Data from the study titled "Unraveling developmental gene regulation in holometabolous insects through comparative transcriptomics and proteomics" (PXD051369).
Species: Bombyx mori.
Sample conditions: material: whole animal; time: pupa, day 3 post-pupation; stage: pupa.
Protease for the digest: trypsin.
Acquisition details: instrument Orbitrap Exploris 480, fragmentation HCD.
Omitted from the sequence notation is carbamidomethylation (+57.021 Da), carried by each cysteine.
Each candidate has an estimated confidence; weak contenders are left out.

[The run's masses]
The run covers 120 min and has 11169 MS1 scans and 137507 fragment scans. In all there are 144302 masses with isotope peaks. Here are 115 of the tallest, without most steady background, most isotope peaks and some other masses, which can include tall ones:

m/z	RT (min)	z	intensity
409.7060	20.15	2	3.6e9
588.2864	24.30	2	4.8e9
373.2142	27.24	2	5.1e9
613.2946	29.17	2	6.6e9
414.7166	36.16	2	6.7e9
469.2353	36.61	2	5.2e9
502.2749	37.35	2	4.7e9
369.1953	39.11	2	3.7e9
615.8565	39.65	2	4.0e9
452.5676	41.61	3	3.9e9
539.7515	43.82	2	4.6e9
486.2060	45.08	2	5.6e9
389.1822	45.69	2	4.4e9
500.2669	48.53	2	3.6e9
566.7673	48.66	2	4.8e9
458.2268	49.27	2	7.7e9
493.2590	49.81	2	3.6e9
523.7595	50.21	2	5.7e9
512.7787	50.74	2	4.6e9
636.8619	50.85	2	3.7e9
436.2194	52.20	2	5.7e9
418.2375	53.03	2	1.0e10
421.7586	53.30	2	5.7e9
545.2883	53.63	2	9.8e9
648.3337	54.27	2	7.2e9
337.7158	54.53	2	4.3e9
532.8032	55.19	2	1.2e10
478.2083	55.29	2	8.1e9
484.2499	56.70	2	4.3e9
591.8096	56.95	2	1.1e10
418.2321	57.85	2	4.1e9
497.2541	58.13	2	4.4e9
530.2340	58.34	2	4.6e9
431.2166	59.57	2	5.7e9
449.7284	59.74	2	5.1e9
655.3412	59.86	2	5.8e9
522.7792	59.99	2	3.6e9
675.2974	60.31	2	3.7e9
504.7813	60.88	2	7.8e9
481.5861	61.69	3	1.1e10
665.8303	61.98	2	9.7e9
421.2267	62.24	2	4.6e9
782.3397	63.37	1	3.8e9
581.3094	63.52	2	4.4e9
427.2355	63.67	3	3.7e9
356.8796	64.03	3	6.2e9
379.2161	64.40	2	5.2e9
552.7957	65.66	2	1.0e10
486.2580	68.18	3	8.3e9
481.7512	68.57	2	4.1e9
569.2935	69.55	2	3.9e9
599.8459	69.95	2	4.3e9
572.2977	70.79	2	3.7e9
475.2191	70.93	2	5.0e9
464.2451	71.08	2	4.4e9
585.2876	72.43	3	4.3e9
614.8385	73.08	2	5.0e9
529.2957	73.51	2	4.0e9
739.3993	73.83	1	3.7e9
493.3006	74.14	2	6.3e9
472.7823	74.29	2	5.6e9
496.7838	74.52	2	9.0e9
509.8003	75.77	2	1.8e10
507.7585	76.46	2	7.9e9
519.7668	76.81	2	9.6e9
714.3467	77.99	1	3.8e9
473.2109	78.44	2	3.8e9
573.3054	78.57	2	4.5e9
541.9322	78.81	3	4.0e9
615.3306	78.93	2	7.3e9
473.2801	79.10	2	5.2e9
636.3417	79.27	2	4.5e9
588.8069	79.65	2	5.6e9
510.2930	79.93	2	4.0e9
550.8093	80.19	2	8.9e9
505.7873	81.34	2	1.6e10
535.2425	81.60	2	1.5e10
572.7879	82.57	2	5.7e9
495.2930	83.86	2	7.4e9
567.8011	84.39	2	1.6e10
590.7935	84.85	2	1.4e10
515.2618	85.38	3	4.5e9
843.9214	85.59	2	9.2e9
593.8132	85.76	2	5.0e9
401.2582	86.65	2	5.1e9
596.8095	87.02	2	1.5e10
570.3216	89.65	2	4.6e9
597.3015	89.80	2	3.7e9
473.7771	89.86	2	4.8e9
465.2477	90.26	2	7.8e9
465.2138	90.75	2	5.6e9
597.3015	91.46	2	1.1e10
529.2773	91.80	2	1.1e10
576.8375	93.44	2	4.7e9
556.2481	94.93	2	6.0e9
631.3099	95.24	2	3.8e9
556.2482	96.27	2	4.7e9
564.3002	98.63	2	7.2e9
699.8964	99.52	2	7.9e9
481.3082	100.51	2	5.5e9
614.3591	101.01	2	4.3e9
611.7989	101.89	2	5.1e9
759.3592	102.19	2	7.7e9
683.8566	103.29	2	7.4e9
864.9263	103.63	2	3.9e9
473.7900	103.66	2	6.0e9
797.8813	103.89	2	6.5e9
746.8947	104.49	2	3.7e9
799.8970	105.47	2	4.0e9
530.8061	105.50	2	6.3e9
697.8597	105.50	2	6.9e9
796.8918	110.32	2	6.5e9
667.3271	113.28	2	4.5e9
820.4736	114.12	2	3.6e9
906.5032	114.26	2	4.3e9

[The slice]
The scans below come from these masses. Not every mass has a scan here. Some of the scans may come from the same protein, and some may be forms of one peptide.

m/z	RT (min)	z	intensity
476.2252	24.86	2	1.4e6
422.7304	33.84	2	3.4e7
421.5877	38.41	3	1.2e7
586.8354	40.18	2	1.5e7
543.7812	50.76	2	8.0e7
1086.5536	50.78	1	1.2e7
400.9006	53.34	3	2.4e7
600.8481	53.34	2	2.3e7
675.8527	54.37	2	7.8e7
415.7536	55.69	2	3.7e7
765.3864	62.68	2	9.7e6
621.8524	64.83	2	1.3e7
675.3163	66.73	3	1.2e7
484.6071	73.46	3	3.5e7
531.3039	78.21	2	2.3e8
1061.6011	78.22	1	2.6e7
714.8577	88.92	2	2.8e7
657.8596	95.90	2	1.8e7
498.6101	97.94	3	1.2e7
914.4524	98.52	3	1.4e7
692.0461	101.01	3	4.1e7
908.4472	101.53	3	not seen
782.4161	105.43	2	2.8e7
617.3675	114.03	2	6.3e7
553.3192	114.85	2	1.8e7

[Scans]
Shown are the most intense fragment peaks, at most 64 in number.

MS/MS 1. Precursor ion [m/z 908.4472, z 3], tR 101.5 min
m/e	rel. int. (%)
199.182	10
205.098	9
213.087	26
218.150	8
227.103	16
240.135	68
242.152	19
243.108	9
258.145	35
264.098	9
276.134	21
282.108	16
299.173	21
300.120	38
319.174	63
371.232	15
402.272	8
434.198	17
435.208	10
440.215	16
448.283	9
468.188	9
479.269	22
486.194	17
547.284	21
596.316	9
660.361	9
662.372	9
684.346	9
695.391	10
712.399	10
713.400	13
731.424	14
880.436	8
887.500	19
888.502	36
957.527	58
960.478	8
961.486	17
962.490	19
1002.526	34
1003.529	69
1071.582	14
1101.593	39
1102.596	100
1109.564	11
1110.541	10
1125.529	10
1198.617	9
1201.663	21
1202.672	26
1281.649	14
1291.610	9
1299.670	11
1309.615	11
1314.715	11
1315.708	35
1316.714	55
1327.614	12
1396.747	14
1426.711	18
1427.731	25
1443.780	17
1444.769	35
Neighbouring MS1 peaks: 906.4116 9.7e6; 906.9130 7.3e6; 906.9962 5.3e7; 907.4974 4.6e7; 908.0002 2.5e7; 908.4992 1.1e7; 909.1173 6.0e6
Best candidate: ANIMMAVHQETTPDLNPETLDALAK
Conf.: 90%
From: BRO1 domain-containing protein (A0A8R1WH06)
Fragment annotation:
mz,ion
218.150,y2
299.173,b3
402.272,y4
479.269,y9++
731.424,y7
957.527,y9
1071.582,y10
1125.529,b10
1281.649,y12-H2O
1299.670,y12
1309.615,b12-H2O
1327.614,b12
1396.747,y13

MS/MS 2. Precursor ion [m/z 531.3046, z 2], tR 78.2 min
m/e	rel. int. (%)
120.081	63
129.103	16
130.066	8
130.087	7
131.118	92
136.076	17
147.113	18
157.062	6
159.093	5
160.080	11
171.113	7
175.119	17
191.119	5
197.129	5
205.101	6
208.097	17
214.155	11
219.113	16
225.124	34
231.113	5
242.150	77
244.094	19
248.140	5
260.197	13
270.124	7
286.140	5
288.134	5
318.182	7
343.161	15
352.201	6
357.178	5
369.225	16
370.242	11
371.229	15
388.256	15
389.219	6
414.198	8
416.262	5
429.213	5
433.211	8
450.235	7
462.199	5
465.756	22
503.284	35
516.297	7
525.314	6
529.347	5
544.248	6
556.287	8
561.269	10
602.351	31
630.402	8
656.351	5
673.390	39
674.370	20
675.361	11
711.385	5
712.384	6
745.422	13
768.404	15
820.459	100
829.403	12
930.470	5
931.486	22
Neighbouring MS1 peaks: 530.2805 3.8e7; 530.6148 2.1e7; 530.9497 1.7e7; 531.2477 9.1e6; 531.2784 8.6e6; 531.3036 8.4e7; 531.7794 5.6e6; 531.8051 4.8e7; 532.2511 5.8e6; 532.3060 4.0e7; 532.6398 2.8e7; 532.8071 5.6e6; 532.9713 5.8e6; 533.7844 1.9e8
Best candidate: LQFAVDQLK
Conf.: 99%
From: BRO1 domain-containing protein (A0A8R1WH06)
Fragment annotation:
mz,ion
120.081,imm. F
129.103,y1-H2O
130.087,y1-NH3
147.113,y1
171.113,internal AV
191.119,internal FA-CO
214.155,a2
219.113,internal FA
225.124,b2-NH3
242.150,b2
244.094,internal DQ
260.197,y2
286.140,internal AVD
318.182,internal FAV
343.161,internal VDQ
357.178,internal DQL
371.229,y3-NH3
388.256,y3
389.219,b3
414.198,internal AVDQ
433.211,internal FAVD
465.756,y8-H2O++
503.284,y4
602.351,y5
673.390,y6
820.459,y7
931.486,y8-NH3
Probably co-isolated: SRPALADGFGTFPPR (3+), giving y1 175.119, y3 369.225, y4 516.297, b5 525.314, b7 711.385, b8 768.404

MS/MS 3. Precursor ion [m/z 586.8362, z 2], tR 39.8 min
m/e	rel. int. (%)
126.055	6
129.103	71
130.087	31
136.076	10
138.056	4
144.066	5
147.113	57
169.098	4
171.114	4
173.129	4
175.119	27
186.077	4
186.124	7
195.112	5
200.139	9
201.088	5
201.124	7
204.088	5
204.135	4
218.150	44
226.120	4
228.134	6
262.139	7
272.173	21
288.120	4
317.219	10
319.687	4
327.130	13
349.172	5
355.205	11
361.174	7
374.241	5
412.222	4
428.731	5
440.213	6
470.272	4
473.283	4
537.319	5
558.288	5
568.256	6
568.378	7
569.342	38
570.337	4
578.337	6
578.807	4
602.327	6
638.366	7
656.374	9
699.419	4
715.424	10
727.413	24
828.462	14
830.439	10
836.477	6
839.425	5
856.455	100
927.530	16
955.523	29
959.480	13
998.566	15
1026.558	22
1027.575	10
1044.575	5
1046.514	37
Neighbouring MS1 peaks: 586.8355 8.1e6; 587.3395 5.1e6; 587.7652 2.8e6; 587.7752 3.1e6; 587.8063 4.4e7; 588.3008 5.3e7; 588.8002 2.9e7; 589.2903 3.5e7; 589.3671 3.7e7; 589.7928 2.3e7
Best candidate: RAELVSAEVAK
Conf.: 99%
From: BRO1 domain-containing protein (A0A8R1WH06)
Fragment annotation:
mz,ion
129.103,y1-H2O
130.087,y1-NH3
147.113,y1
171.114,internal VA
200.139,y2-H2O
201.088,internal AE
201.124,y2-NH3
218.150,y2
288.120,internal SAE
317.219,y3
319.687,b6-H2O++
355.205,b7-H2O++
428.731,b8++
470.272,b4
569.342,b5
638.366,b6-H2O
656.374,b6
699.419,a7
727.413,b7
828.462,a8
839.425,b8-NH3
856.455,b8
927.530,a9
955.523,b9
998.566,a10
1026.558,b10
Probably co-isolated: KSEDIENLAR (2+), giving y1 175.119, y4 473.283, y5 602.327, y7 830.439, y8 959.480, y9 1046.514

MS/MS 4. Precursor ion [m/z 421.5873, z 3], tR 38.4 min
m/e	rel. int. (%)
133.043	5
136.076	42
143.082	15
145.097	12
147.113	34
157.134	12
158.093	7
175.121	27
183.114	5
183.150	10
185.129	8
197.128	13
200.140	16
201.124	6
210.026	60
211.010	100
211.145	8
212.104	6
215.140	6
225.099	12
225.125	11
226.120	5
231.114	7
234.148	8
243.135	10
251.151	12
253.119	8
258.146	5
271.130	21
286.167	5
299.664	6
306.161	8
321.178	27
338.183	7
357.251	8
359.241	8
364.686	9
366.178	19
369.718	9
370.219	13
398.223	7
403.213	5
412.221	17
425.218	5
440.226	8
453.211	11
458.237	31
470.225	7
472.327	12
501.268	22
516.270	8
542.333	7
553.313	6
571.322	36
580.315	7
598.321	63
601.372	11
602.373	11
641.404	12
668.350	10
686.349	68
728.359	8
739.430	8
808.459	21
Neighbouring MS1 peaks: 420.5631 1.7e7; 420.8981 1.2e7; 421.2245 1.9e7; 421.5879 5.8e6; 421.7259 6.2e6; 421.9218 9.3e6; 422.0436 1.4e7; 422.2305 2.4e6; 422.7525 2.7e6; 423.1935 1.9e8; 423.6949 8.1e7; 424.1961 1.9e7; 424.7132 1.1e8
Best candidate: AAIAKPLPPQEK
Conf.: 90%
From: BRO1 domain-containing protein (A0A8R1WH06)
Fragment annotation:
mz,ion
143.082,b2
147.113,y1
258.146,y2-H2O
299.664,y5++
501.268,y4
580.315,y5-H2O
598.321,y5
808.459,y7

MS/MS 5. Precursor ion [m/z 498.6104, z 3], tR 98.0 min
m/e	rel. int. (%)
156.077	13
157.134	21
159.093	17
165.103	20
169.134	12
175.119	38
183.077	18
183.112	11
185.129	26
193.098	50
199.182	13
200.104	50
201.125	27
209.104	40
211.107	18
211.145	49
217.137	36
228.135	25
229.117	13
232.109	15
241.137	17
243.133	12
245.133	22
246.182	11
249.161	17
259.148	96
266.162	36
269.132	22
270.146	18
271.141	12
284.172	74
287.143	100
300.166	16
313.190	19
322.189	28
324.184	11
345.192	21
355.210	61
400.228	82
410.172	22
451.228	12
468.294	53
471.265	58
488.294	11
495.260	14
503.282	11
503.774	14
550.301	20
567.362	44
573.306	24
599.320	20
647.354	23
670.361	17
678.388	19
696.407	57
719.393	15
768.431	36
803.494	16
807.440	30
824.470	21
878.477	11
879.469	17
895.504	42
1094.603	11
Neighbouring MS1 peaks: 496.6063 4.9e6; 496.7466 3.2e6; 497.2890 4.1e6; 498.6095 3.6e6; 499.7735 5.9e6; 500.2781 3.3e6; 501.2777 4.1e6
Best candidate: [Delta:H(2)C(2)]-LM[Oxidation]LAQAQEVIAHK
Conf.: 90%
From: BRO1 domain-containing protein (A0A8R1WH06)
Fragment annotation:
mz,ion
157.134,internal LA-CO
185.129,internal LA
200.104,internal AQ
201.125,internal EV-CO
209.104,internal AH
211.107,internal EV-H2O
229.117,internal EV
259.148,a2
266.162,y2-H2O
269.132,b2-H2O
271.141,internal AQA
284.172,y2
287.143,b2
313.190,internal LAQ
322.189,internal IAH
355.210,y3
400.228,b3
468.294,y4
471.265,b4
503.282,y9-H2O++
503.774,y9-NH3++
567.362,y5
599.320,b5
670.361,b6
696.407,y6
807.440,y7-NH3
824.470,y7
878.477,y8-NH3
895.504,y8
1094.603,y10

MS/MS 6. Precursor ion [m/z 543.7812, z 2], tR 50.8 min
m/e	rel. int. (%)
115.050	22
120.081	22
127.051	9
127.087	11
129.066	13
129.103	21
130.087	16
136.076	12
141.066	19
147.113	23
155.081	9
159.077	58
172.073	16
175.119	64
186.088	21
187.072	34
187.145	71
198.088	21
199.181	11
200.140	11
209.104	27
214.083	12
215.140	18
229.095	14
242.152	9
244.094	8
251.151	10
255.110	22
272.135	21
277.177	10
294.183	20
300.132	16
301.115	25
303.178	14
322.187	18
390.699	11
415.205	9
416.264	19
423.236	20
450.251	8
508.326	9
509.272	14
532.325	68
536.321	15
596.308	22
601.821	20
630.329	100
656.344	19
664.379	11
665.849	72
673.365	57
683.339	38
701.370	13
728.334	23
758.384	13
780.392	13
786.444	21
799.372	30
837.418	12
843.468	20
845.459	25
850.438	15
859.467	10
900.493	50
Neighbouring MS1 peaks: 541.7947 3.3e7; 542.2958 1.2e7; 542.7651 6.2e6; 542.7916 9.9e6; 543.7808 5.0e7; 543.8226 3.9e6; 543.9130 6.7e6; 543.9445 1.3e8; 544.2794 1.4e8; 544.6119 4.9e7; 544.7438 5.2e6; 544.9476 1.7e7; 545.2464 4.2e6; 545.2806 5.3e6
Best candidate: DAGGLQELQR
Conf.: 99%
From: BRO1 domain-containing protein (A0A8R1WH06)
Fragment annotation:
mz,ion
159.077,a2
175.119,y1
186.088,internal AGG
187.072,b2
244.094,b3
301.115,b4
303.178,y2
416.264,y3
656.344,y5-NH3
673.365,y5
786.444,y6
843.468,y7
900.493,y8
Probably co-isolated: TLAHLQEGPSSGSAFK (3+), giving y1 147.113, b2 215.140, y2 294.183, b4 423.236, y5 509.272, b5 536.321, y6 596.308, b6 664.379, y7 683.339, y8 780.392, y9 837.418

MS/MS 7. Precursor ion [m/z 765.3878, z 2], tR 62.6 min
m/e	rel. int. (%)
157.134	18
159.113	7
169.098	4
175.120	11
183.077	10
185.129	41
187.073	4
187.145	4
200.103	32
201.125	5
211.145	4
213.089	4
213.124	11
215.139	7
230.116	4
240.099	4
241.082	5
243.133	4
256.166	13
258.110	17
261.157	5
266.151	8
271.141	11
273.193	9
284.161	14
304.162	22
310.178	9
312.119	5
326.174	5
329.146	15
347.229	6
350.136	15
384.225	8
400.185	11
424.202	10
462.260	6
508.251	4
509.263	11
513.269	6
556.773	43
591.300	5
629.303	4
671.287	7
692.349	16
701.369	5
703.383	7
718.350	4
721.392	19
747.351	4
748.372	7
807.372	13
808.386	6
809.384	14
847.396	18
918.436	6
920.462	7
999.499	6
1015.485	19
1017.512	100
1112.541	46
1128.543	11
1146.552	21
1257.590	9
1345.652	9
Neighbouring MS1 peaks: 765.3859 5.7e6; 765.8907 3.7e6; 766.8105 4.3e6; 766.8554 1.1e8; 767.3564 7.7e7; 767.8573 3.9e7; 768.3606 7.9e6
Best candidate: IAAQEPLDTEDSLK
Conf.: 99%
From: BRO1 domain-containing protein (A0A8R1WH06)
Fragment annotation:
mz,ion
157.134,a2
185.129,b2
256.166,b3
271.141,internal AAQ
326.174,internal PLD
329.146,internal AQE
347.229,y3
384.225,b4
400.185,internal AAQE
462.260,y4
509.263,y9++
513.269,b5
591.300,y5
629.303,y11-NH3++
671.287,internal PLDTED
692.349,y6
807.372,y7
920.462,y8
999.499,y9-H2O
1017.512,y9
1128.543,y10-H2O
1146.552,y10
1257.590,y11-NH3
1345.652,y12

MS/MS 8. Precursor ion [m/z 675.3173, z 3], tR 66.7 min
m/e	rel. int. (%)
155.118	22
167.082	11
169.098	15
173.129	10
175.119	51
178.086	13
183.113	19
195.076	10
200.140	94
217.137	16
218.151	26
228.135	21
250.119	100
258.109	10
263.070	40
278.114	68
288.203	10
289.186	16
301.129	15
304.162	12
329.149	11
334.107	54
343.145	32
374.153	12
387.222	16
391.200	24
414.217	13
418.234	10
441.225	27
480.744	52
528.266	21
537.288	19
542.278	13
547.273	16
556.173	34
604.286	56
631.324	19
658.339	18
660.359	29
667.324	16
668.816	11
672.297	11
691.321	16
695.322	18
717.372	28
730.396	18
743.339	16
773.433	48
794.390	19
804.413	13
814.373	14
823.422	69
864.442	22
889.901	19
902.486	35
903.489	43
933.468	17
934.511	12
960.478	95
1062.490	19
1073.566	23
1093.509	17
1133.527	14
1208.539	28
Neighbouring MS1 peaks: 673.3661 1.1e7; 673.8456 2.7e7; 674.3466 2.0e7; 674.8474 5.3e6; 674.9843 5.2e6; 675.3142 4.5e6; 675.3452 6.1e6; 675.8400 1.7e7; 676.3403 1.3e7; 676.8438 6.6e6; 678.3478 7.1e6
Best candidate: NLQEAMKDNDFIYHER at M+1
Conf.: 99%
From: BRO1 domain-containing protein (A0A8R1WH06)
Fragment annotation:
mz,ion
175.119,y1
200.140,a2
228.135,b2
304.162,y2
329.149,internal QEA
414.217,internal IYH
441.225,y3
604.286,y4
668.816,y10++
717.372,y5
864.442,y6
889.901,y14-NH3++
1093.509,y8
1208.539,y9

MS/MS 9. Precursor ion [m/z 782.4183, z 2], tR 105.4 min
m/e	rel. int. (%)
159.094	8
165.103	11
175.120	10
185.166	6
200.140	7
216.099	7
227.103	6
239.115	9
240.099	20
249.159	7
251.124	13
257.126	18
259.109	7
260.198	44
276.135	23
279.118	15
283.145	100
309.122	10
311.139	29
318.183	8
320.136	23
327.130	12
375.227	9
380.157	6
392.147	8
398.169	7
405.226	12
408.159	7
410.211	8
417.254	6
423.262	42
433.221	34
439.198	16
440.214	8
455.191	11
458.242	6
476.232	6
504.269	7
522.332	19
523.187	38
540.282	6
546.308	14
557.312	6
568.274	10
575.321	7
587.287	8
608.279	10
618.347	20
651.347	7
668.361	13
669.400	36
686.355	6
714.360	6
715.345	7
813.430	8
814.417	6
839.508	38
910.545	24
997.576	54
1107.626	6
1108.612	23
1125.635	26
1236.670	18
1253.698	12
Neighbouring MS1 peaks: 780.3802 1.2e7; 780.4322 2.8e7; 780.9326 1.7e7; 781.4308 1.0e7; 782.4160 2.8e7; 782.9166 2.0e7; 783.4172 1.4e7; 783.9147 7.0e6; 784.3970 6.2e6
Best candidate: YFQQSAGIFVYLK
Conf.: 99%
From: BRO1 domain-containing protein (A0A8R1WH06)
Fragment annotation:
mz,ion
216.099,internal QS
257.126,internal QQ
260.198,y2
276.135,internal FQ
283.145,a2
311.139,b2
318.183,internal GIF
410.211,internal FVY
417.254,internal GIFV
423.262,y3
439.198,b3
522.332,y4
618.347,y11-H2O++
669.400,y5
839.508,y7
910.545,y8
997.576,y9
1107.626,y10-H2O
1108.612,y10-NH3
1125.635,y10
1236.670,y11-NH3
1253.698,y11

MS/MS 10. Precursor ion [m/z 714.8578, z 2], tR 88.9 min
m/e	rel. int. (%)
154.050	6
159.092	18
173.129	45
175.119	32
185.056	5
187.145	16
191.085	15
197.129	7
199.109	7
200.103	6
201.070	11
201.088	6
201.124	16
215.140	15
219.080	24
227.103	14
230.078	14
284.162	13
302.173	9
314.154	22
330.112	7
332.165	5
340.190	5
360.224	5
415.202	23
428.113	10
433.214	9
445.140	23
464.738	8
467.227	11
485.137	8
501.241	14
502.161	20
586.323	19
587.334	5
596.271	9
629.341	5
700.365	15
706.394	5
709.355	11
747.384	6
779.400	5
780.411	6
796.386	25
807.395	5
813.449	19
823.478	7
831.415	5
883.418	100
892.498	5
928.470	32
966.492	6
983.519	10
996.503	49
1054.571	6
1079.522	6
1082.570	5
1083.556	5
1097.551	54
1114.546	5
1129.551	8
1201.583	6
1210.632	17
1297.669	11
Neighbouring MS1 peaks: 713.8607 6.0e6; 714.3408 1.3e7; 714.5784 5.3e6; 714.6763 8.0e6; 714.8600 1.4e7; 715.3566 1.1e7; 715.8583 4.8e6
Best candidate: MSLTISSLEYER
Conf.: 99%
From: BRO1 domain-containing protein (A0A8R1WH06)
Fragment annotation:
mz,ion
173.129,internal SL-CO
175.119,y1
187.145,internal LT-CO
191.085,a2
197.129,internal LT-H2O
201.070,b2-H2O
201.124,internal SL
215.140,internal LT
219.080,b2
284.162,internal SLT-H2O
302.173,internal SLT
314.154,b3-H2O
332.165,b3
415.202,b4-H2O
433.214,b4
467.227,y3
596.271,y4
709.355,y5
796.386,y6
883.418,y7
996.503,y8
1097.551,y9
1210.632,y10
1297.669,y11

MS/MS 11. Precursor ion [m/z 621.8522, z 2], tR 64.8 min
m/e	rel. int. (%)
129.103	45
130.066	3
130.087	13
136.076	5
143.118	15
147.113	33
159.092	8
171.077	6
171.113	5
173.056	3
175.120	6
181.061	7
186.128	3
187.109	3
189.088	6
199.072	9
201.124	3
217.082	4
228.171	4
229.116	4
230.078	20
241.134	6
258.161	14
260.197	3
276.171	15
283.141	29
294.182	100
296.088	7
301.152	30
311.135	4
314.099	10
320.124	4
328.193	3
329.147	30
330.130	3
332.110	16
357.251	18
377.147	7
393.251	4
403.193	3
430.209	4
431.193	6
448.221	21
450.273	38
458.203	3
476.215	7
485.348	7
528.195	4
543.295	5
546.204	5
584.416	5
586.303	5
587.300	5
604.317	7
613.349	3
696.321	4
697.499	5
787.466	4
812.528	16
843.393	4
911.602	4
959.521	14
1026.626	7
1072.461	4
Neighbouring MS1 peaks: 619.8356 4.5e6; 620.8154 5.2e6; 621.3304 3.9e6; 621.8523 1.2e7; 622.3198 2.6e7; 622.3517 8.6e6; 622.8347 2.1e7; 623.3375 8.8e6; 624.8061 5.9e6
Best candidate: [Acetyl]-SSDVDIVKPLK
Conf.: 85%
From: BRO1 domain-containing protein (A0A8R1WH06)
Fragment annotation:
mz,ion
129.103,y1-H2O
130.087,y1-NH3
147.113,y1
189.088,a2
199.072,b2-H2O
217.082,b2
260.197,y2
314.099,b3-H2O
330.130,internal DVD
332.110,b3
357.251,y3
485.348,y4
528.195,b5-H2O
546.204,b5
584.416,y5
697.499,y6
812.528,y7
911.602,y8
1026.626,y9

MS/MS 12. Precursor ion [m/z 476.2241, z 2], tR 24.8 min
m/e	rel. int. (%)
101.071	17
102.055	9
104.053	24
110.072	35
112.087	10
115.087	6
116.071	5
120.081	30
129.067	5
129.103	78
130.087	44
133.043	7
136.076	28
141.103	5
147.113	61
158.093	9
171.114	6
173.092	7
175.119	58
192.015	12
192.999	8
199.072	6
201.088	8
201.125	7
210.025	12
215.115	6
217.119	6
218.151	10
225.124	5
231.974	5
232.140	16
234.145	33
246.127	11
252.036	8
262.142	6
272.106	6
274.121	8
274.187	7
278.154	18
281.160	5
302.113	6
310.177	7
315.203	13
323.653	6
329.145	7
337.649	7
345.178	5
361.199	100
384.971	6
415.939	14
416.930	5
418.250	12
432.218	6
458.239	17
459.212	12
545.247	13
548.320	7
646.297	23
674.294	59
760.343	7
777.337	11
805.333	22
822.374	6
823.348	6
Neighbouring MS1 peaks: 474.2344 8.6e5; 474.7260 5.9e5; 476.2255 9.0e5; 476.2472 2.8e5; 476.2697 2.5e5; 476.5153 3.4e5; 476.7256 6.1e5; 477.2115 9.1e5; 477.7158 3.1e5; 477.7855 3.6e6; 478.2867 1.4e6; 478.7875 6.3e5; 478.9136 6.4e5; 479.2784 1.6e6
Best candidate: CIRDEMK
Conf.: 30%
From: BRO1 domain-containing protein (A0A8R1WH06), if the peptide is right
Fragment annotation:
mz,ion
102.055,imm. E
104.053,imm. M
112.087,imm. R-NH3
129.103,y1-H2O
130.087,y1-NH3
133.043,a1
147.113,y1
246.127,a2
274.121,b2
278.154,y2
337.649,b5++
545.247,b4
646.297,a5
674.294,b5
777.337,a6
805.333,b6

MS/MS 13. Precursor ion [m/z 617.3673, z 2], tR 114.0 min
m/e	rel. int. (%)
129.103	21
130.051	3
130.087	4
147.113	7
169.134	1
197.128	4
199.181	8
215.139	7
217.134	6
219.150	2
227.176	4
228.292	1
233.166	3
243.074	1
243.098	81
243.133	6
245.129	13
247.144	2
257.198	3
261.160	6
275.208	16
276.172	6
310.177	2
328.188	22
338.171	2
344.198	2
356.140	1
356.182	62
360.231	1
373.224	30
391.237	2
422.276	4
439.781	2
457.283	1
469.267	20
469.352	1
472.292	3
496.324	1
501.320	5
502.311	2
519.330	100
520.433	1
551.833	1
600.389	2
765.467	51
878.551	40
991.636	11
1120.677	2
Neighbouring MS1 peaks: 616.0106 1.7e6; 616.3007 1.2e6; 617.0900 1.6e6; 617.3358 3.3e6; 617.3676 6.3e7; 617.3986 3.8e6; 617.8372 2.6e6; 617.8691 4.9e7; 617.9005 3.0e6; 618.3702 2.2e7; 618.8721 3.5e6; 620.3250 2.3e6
Best candidate: [Acetyl]-AELLFVPFKK
Conf.: 99%
From: BRO1 domain-containing protein (A0A8R1WH06)
Fragment annotation:
mz,ion
129.103,y1-H2O
130.087,y1-NH3
147.113,y1
169.134,internal VP-CO
197.128,internal VP
199.181,internal LL-CO
215.139,internal EL-CO
217.134,internal PF-CO
219.150,internal FV-CO
227.176,internal LL
233.166,internal LF-CO
243.098,b2
243.133,internal EL
245.129,internal PF
247.144,internal FV
257.198,y2-H2O
261.160,internal LF
275.208,y2
276.172,internal FK
328.188,a3
338.171,b3-H2O
344.198,internal FVP
356.182,b3
360.231,internal LFV
373.224,internal PFK
422.276,y3
439.781,y7++
457.283,internal LFVP
469.267,b4
472.292,internal VPFK
496.324,y8++
501.320,y4-H2O
519.330,y4
551.833,y9-H2O++
765.467,y6
878.551,y7
991.636,y8
1120.677,y9

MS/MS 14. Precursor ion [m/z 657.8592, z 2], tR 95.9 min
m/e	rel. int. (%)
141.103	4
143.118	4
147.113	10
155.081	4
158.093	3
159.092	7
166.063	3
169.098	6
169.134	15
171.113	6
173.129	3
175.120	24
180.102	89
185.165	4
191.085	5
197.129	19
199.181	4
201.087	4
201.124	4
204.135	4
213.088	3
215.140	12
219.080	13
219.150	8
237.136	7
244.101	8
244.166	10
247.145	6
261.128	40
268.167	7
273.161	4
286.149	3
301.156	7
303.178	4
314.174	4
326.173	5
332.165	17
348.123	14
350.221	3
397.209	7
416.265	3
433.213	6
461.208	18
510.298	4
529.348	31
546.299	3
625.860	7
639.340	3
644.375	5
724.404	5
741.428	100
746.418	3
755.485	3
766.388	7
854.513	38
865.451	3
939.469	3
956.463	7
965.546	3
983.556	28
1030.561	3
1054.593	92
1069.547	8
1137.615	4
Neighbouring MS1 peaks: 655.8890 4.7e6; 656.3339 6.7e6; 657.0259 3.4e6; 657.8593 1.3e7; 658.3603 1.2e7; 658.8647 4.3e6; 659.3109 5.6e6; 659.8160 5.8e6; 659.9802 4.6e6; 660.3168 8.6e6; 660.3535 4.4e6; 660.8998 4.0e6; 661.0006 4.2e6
Best candidate: LM[Oxidation]AELPDLLQR
Conf.: 99%
From: BRO1 domain-containing protein (A0A8R1WH06)
Fragment annotation:
mz,ion
158.093,y1-NH3
175.120,y1
191.085,internal M[Oxidation]A-CO
197.129,b2-CH4SO
201.087,internal AE
213.088,internal PD
219.080,internal M[Oxidation]A
261.128,b2
268.167,b3-CH4SO
286.149,y2-NH3
303.178,y2
314.174,internal AEL
326.173,internal LPD
332.165,b3
348.123,internal M[Oxidation]AE
397.209,b4-CH4SO
416.265,y3
433.213,a4
461.208,b4
510.298,b5-CH4SO
529.348,y4
625.860,parent-CH4SO++
644.375,y5
724.404,y6-NH3
741.428,y6
854.513,y7
965.546,y8-H2O
983.556,y8
1054.593,y9

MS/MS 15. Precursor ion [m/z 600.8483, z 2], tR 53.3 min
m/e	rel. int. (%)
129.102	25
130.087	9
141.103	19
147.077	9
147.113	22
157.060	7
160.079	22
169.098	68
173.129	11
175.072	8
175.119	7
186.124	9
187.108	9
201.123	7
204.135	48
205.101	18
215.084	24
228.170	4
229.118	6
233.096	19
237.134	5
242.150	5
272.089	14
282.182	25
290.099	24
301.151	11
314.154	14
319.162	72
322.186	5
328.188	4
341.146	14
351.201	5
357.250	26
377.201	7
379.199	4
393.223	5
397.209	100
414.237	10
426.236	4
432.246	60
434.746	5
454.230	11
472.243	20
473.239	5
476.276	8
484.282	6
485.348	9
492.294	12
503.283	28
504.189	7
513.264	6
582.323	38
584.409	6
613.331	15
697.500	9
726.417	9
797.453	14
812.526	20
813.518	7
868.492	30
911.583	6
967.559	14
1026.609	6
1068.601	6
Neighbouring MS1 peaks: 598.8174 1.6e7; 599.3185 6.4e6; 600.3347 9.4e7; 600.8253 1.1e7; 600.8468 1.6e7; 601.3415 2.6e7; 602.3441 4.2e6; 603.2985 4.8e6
Compared with scan 11, this peptide measures about 42.01 Da lighter. Recurring here: scan 11's y1, y3, y4, y5, y6, y7, y8 and y9. Shifted by that mass: that scan's b2 to 175.072, b3 to 290.099, b5 to 504.189.
Best candidate: SSDVDIVKPLK
Conf.: 99%
From: BRO1 domain-containing protein (A0A8R1WH06)
Fragment annotation:
mz,ion
129.102,y1-H2O
130.087,y1-NH3
147.077,a2
147.113,y1
157.060,b2-H2O
175.072,b2
272.089,b3-H2O
290.099,b3
357.250,y3
485.348,y4
504.189,b5
584.409,y5
697.500,y6
812.526,y7
911.583,y8
1026.609,y9
Probably co-isolated: MTVAALHVTEK (2+), giving b2 233.096, y3 377.201, y4 476.276, y5 613.331, y6 726.417, y7 797.453, y8 868.492, y9 967.559, y10 1068.601

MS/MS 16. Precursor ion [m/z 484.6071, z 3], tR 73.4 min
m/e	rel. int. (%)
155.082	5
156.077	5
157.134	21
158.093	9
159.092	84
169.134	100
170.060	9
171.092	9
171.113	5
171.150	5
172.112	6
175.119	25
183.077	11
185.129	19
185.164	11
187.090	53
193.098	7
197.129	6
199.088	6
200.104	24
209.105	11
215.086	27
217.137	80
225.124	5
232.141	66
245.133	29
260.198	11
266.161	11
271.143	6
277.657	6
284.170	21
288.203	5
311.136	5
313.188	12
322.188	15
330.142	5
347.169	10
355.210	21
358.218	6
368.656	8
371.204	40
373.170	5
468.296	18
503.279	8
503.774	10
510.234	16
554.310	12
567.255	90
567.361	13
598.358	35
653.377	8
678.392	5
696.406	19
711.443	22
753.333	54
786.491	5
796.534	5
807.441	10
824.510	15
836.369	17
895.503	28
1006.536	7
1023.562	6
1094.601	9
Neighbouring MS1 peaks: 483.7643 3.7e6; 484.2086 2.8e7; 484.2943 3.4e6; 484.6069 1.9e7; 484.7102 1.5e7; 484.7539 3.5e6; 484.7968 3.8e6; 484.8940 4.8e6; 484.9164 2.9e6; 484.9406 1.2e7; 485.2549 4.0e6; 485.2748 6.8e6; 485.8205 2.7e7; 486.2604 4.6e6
Relative to scan 5, the neutral mass is about 42.01 Da lighter. Recurring here: scan 5's y2, y3, y4, y5, y6, y8 and y10. Shifted by that mass: that scan's b2 to 245.133, b3 to 358.218.
Best candidate: LMLAQAQEVIAHK
Conf.: 99%
From: BRO1 domain-containing protein (A0A8R1WH06)
Fragment annotation:
mz,ion
217.137,a2
245.133,b2
266.161,y2-H2O
271.143,internal AQA
284.170,y2
313.188,internal LAQ
322.188,internal IAH
355.210,y3
358.218,b3
468.296,y4
503.279,y9-H2O++
503.774,y9-NH3++
567.361,y5
678.392,y6-H2O
696.406,y6
807.441,y7-NH3
895.503,y8
1006.536,y9-NH3
1023.562,y9
1094.601,y10

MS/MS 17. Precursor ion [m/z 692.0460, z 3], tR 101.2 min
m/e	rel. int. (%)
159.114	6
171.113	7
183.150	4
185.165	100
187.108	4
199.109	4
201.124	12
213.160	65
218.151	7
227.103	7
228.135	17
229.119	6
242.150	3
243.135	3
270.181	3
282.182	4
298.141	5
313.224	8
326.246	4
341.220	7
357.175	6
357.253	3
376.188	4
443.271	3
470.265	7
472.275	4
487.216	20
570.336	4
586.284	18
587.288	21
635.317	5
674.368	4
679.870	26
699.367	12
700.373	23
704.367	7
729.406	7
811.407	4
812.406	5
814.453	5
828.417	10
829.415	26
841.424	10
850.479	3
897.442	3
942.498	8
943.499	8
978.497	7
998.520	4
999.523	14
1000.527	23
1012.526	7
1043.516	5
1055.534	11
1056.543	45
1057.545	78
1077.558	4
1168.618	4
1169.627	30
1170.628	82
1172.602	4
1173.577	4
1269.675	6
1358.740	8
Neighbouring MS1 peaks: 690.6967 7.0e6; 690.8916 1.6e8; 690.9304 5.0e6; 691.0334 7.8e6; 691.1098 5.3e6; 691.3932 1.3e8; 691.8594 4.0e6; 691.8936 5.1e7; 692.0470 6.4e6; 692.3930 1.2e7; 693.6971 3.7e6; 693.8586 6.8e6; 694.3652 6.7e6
Best candidate: DLFAGLVPLAVHHAAAASSAR
Conf.: 90%
From: BRO1 domain-containing protein (A0A8R1WH06)
Fragment annotation:
mz,ion
201.124,a2
229.119,b2
376.188,b3
679.870,y14++
704.367,y8
729.406,y15++
814.453,y17++
841.424,y9
978.497,y10
1077.558,y11
1358.740,y14

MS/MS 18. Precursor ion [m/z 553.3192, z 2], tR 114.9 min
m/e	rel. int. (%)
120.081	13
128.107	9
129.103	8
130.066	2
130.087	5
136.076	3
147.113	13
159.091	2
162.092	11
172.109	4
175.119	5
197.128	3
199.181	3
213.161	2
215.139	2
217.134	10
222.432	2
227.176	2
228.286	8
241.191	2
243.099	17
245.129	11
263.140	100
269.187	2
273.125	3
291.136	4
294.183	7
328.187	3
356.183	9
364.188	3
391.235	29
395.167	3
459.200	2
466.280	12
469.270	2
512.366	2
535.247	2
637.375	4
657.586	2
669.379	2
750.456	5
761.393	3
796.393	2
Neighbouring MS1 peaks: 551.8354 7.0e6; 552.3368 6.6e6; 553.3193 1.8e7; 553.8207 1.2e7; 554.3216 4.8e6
Compared with scan 13, this peptide measures about 128.10 Da lighter. The peaks in common include that scan's b2, b3, b4 and y1. Shifted by that mass: scan 13's y3 to 294.183 (y2 here), y4 to 391.235 (y3 here), y6 to 637.375 (y5 here), y7 to 750.456 (y6 here).
Best candidate: [Acetyl]-AELLFVPFK
Conf.: 99%
From: BRO1 domain-containing protein (A0A8R1WH06)
Fragment annotation:
mz,ion
120.081,imm. F
129.103,y1-H2O
130.087,y1-NH3
147.113,y1
243.099,b2
294.183,y2
328.187,a3
356.183,b3
391.235,y3
469.270,b4
637.375,y5
750.456,y6

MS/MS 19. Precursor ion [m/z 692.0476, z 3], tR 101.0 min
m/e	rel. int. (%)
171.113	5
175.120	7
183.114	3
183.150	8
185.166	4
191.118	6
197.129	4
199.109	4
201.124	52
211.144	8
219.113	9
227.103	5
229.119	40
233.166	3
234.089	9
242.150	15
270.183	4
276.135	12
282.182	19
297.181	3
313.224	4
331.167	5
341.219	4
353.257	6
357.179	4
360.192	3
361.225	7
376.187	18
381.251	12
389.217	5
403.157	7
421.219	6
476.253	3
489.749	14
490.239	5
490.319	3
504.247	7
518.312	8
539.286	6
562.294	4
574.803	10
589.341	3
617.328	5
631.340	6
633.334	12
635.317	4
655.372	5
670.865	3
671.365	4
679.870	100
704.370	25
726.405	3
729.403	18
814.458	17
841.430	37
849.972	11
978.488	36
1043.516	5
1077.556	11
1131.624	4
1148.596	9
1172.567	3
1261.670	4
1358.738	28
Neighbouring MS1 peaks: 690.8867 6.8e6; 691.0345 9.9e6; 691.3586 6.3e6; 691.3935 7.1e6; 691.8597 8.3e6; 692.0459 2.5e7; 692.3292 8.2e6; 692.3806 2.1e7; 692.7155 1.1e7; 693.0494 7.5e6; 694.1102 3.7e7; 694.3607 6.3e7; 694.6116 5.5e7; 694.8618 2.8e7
Same precursor as scan 17 and at about the same time. Recurring here: scan 17's y8, y9, y10, y11, y14, y14++, y15++ and y17++.
Best candidate: DLFAGLVPLAVHHAAAASSAR
Conf.: 99%
From: BRO1 domain-containing protein (A0A8R1WH06)
Fragment annotation:
mz,ion
171.113,internal GL
175.120,y1
183.150,internal PL-CO
191.118,internal FA-CO
197.129,internal VP
201.124,a2
211.144,internal PL
219.113,internal FA
229.119,b2
242.150,internal AGL
270.183,internal GLV
276.135,internal FAG
282.182,internal PLA
341.219,internal AGLV
376.187,b3
381.251,internal VPLA
389.217,internal LFAG
421.219,y9++
476.253,a5
489.749,y10++
504.247,b5
518.312,internal PLAVH
539.286,y11++
562.294,y6
574.803,y12++
617.328,b6
631.340,y13++
633.334,y7
655.372,internal PLAVHH
670.865,y14-H2O++
671.365,y14-H2O++ M+1
679.870,y14++
704.370,y8
729.403,y15++
814.458,y17++
841.430,y9
849.972,y18++
978.488,y10
1077.556,y11
1148.596,y12
1261.670,y13
1358.738,y14

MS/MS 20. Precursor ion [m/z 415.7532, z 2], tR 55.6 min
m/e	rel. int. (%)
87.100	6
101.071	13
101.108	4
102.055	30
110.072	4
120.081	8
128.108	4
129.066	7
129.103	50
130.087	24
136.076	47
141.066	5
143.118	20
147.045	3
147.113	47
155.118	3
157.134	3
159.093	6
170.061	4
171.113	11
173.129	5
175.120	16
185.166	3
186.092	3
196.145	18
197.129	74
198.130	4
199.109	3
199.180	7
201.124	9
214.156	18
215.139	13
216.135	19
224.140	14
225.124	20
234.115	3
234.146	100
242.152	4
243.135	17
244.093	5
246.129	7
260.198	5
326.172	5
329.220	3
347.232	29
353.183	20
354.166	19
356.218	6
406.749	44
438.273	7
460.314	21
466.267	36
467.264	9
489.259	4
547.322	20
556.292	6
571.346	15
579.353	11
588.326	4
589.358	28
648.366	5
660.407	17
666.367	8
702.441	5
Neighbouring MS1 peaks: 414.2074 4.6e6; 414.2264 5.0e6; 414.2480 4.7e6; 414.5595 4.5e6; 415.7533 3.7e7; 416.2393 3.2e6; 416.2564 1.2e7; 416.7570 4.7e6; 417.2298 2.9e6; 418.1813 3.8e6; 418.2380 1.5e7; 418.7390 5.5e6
Best candidate: QLELISK
Conf.: 99%
From: BRO1 domain-containing protein (A0A8R1WH06)
Fragment annotation:
mz,ion
101.071,a1
101.108,imm. K
102.055,imm. E
129.103,y1-H2O
130.087,y1-NH3
147.113,y1
173.129,internal IS-CO
201.124,internal IS
214.156,a2
215.139,internal LE-CO
216.135,y2-H2O
224.140,b2-H2O
225.124,b2-NH3
234.146,y2
242.152,b2
243.135,internal LE
329.220,y3-H2O
347.232,y3
353.183,b3-H2O
354.166,b3-NH3
356.218,internal LEL
406.749,parent-H2O++
460.314,y4
466.267,b4-H2O
571.346,y5-H2O
579.353,b5-H2O
589.358,y5
702.441,y6

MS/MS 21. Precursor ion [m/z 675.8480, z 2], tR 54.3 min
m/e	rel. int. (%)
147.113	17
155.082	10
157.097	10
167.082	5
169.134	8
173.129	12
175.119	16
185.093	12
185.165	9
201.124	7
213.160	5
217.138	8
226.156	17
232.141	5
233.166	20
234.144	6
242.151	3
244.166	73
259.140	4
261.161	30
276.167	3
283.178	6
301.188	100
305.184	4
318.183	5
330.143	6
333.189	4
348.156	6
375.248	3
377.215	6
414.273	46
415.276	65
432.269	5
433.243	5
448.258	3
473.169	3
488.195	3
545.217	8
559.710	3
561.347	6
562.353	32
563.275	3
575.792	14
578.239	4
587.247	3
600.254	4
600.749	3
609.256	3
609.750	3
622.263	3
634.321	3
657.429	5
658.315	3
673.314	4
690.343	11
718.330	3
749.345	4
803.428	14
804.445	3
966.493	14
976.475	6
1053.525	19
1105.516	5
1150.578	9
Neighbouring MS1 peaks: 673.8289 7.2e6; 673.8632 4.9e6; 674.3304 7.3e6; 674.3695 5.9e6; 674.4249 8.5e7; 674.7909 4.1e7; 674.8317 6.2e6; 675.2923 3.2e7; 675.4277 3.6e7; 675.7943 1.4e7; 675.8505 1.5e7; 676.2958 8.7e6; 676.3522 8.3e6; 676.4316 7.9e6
Best candidate: LSPSYLQEQASK
Conf.: 99%
From: BRO1 domain-containing protein (A0A8R1WH06)
Fragment annotation:
mz,ion
147.113,y1
173.129,a2
201.124,b2
234.144,y2
305.184,y3
433.243,y4
575.792,y10++
673.314,y6-NH3
690.343,y6
803.428,y7
966.493,y8
1053.525,y9
1150.578,y10
Probably co-isolated: LMEGGLDADTATR (2+), giving y1 175.119, y2 276.167, y6 634.321, y7 749.345, y10 976.475, y11 1105.516

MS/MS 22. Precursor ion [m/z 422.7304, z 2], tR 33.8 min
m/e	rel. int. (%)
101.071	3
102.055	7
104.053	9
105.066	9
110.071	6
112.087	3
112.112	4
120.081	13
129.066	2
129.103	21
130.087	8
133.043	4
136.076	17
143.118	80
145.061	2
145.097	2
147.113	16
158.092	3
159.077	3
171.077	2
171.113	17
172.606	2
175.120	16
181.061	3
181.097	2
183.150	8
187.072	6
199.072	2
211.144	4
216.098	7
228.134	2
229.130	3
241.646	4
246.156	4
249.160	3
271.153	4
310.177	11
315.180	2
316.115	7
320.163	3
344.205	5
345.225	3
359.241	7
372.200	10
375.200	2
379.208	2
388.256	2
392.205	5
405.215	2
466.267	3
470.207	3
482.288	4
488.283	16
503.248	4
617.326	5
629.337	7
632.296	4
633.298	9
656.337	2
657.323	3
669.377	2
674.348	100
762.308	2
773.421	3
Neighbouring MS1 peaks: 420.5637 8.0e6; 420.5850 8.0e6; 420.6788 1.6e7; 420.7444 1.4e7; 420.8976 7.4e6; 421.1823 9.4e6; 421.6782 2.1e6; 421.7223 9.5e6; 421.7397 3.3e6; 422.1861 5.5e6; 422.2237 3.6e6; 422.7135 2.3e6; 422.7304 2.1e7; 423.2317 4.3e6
Best candidate: AVGEEIAR
Conf.: 99%
From: BRO1 domain-containing protein (A0A8R1WH06)
Fragment annotation:
mz,ion
102.055,imm. E
112.087,imm. R-NH3
143.118,a2
158.092,y1-NH3
159.077,internal GE-CO
171.113,b2
175.120,y1
187.072,internal GE
228.134,b3
229.130,y2-NH3
246.156,y2
316.115,internal GEE
359.241,y3
488.283,y4
617.326,y5
656.337,y6-H2O
657.323,y6-NH3
674.348,y6
773.421,y7

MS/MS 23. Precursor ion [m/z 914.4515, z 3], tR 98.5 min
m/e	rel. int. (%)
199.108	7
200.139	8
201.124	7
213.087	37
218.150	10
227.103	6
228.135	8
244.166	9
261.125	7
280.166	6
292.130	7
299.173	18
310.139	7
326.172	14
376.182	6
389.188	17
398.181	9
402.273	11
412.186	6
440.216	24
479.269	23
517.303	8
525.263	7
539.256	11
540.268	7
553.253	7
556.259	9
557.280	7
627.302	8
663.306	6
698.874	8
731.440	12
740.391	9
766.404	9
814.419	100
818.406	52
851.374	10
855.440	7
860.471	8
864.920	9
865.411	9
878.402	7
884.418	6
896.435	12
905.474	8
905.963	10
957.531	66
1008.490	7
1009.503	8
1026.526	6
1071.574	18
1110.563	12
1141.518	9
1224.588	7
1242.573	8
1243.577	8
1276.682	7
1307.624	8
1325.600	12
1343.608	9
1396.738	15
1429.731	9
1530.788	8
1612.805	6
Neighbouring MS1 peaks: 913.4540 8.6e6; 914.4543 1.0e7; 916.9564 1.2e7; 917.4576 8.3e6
Best candidate: ANIMM[Oxidation]AVHQETTPDLNPETLDALAK at M+2
Conf.: 50%
Could also be: ANIM[Oxidation]MAVHQETTPDLNPETLDALAK at M+2 [40%]
Localization is not certain.
From: BRO1 domain-containing protein (A0A8R1WH06)
Fragment annotation, taking the likeliest candidate:
mz,ion
200.139,y2-H2O
201.124,y2-NH3
218.150,y2
299.173,b3
326.172,internal PDL
402.273,y4
440.216,internal PDLN
479.269,y9++
517.303,y5
627.302,internal PETLDA
663.306,b12-H2O++
698.874,y13++
731.440,y7
740.391,y14-H2O++
855.440,y16-H2O++
860.471,y8
884.418,b8
957.531,y9
1071.574,y10
1141.518,b10
1242.573,b11
1243.577,b11 M+1
1325.600,b12-H2O
1343.608,b12
1396.738,y13

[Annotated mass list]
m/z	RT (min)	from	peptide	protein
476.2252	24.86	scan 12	CIRDEMK (only a guess)	BRO1 domain-containing protein (A0A8R1WH06), if the peptide is right
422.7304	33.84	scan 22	AVGEEIAR	BRO1 domain-containing protein (A0A8R1WH06)
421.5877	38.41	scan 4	AAIAKPLPPQEK	BRO1 domain-containing protein (A0A8R1WH06)
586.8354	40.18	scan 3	RAELVSAEVAK	BRO1 domain-containing protein (A0A8R1WH06)
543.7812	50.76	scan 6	DAGGLQELQR	BRO1 domain-containing protein (A0A8R1WH06)
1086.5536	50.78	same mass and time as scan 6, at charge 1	DAGGLQELQR	BRO1 domain-containing protein (A0A8R1WH06)
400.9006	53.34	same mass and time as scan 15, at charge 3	SSDVDIVKPLK	BRO1 domain-containing protein (A0A8R1WH06)
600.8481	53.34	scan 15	SSDVDIVKPLK	BRO1 domain-containing protein (A0A8R1WH06)
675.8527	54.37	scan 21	LSPSYLQEQASK	BRO1 domain-containing protein (A0A8R1WH06)
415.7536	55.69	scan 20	QLELISK	BRO1 domain-containing protein (A0A8R1WH06)
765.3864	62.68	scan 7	IAAQEPLDTEDSLK	BRO1 domain-containing protein (A0A8R1WH06)
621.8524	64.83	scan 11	[Acetyl]-SSDVDIVKPLK	BRO1 domain-containing protein (A0A8R1WH06)
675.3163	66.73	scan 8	NLQEAMKDNDFIYHER at M+1	BRO1 domain-containing protein (A0A8R1WH06)
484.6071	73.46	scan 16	LMLAQAQEVIAHK	BRO1 domain-containing protein (A0A8R1WH06)
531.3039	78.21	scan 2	LQFAVDQLK	BRO1 domain-containing protein (A0A8R1WH06)
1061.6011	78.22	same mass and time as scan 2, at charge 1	LQFAVDQLK	BRO1 domain-containing protein (A0A8R1WH06)
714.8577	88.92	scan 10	MSLTISSLEYER	BRO1 domain-containing protein (A0A8R1WH06)
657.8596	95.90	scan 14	LM[Oxidation]AELPDLLQR	BRO1 domain-containing protein (A0A8R1WH06)
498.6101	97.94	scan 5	[Delta:H(2)C(2)]-LM[Oxidation]LAQAQEVIAHK	BRO1 domain-containing protein (A0A8R1WH06)
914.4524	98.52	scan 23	ANIMM[Oxidation]AVHQETTPDLNPETLDALAK at M+2 (site uncertain)	BRO1 domain-containing protein (A0A8R1WH06)
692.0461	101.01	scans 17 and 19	DLFAGLVPLAVHHAAAASSAR	BRO1 domain-containing protein (A0A8R1WH06)
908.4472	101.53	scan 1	ANIMMAVHQETTPDLNPETLDALAK	BRO1 domain-containing protein (A0A8R1WH06)
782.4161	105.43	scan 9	YFQQSAGIFVYLK	BRO1 domain-containing protein (A0A8R1WH06)
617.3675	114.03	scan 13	[Acetyl]-AELLFVPFKK	BRO1 domain-containing protein (A0A8R1WH06)
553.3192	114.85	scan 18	[Acetyl]-AELLFVPFK	BRO1 domain-containing protein (A0A8R1WH06)

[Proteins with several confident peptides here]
- Scans 1, 2, 3, 4, 5, 6, 7, 8, 9, 10, 11, 13, 14, 15, 16, 17, 18, 19, 20, 21, 22 and 23: 18 peptides of BRO1 domain-containing protein (A0A8R1WH06). These scans cover residues 2-22, 104-115, 129-142, 147-197, 267-283, 289-300, 304-319, 325-343, 350-381 and 424-444 of its 825 residues. Scan 12 may belong here too.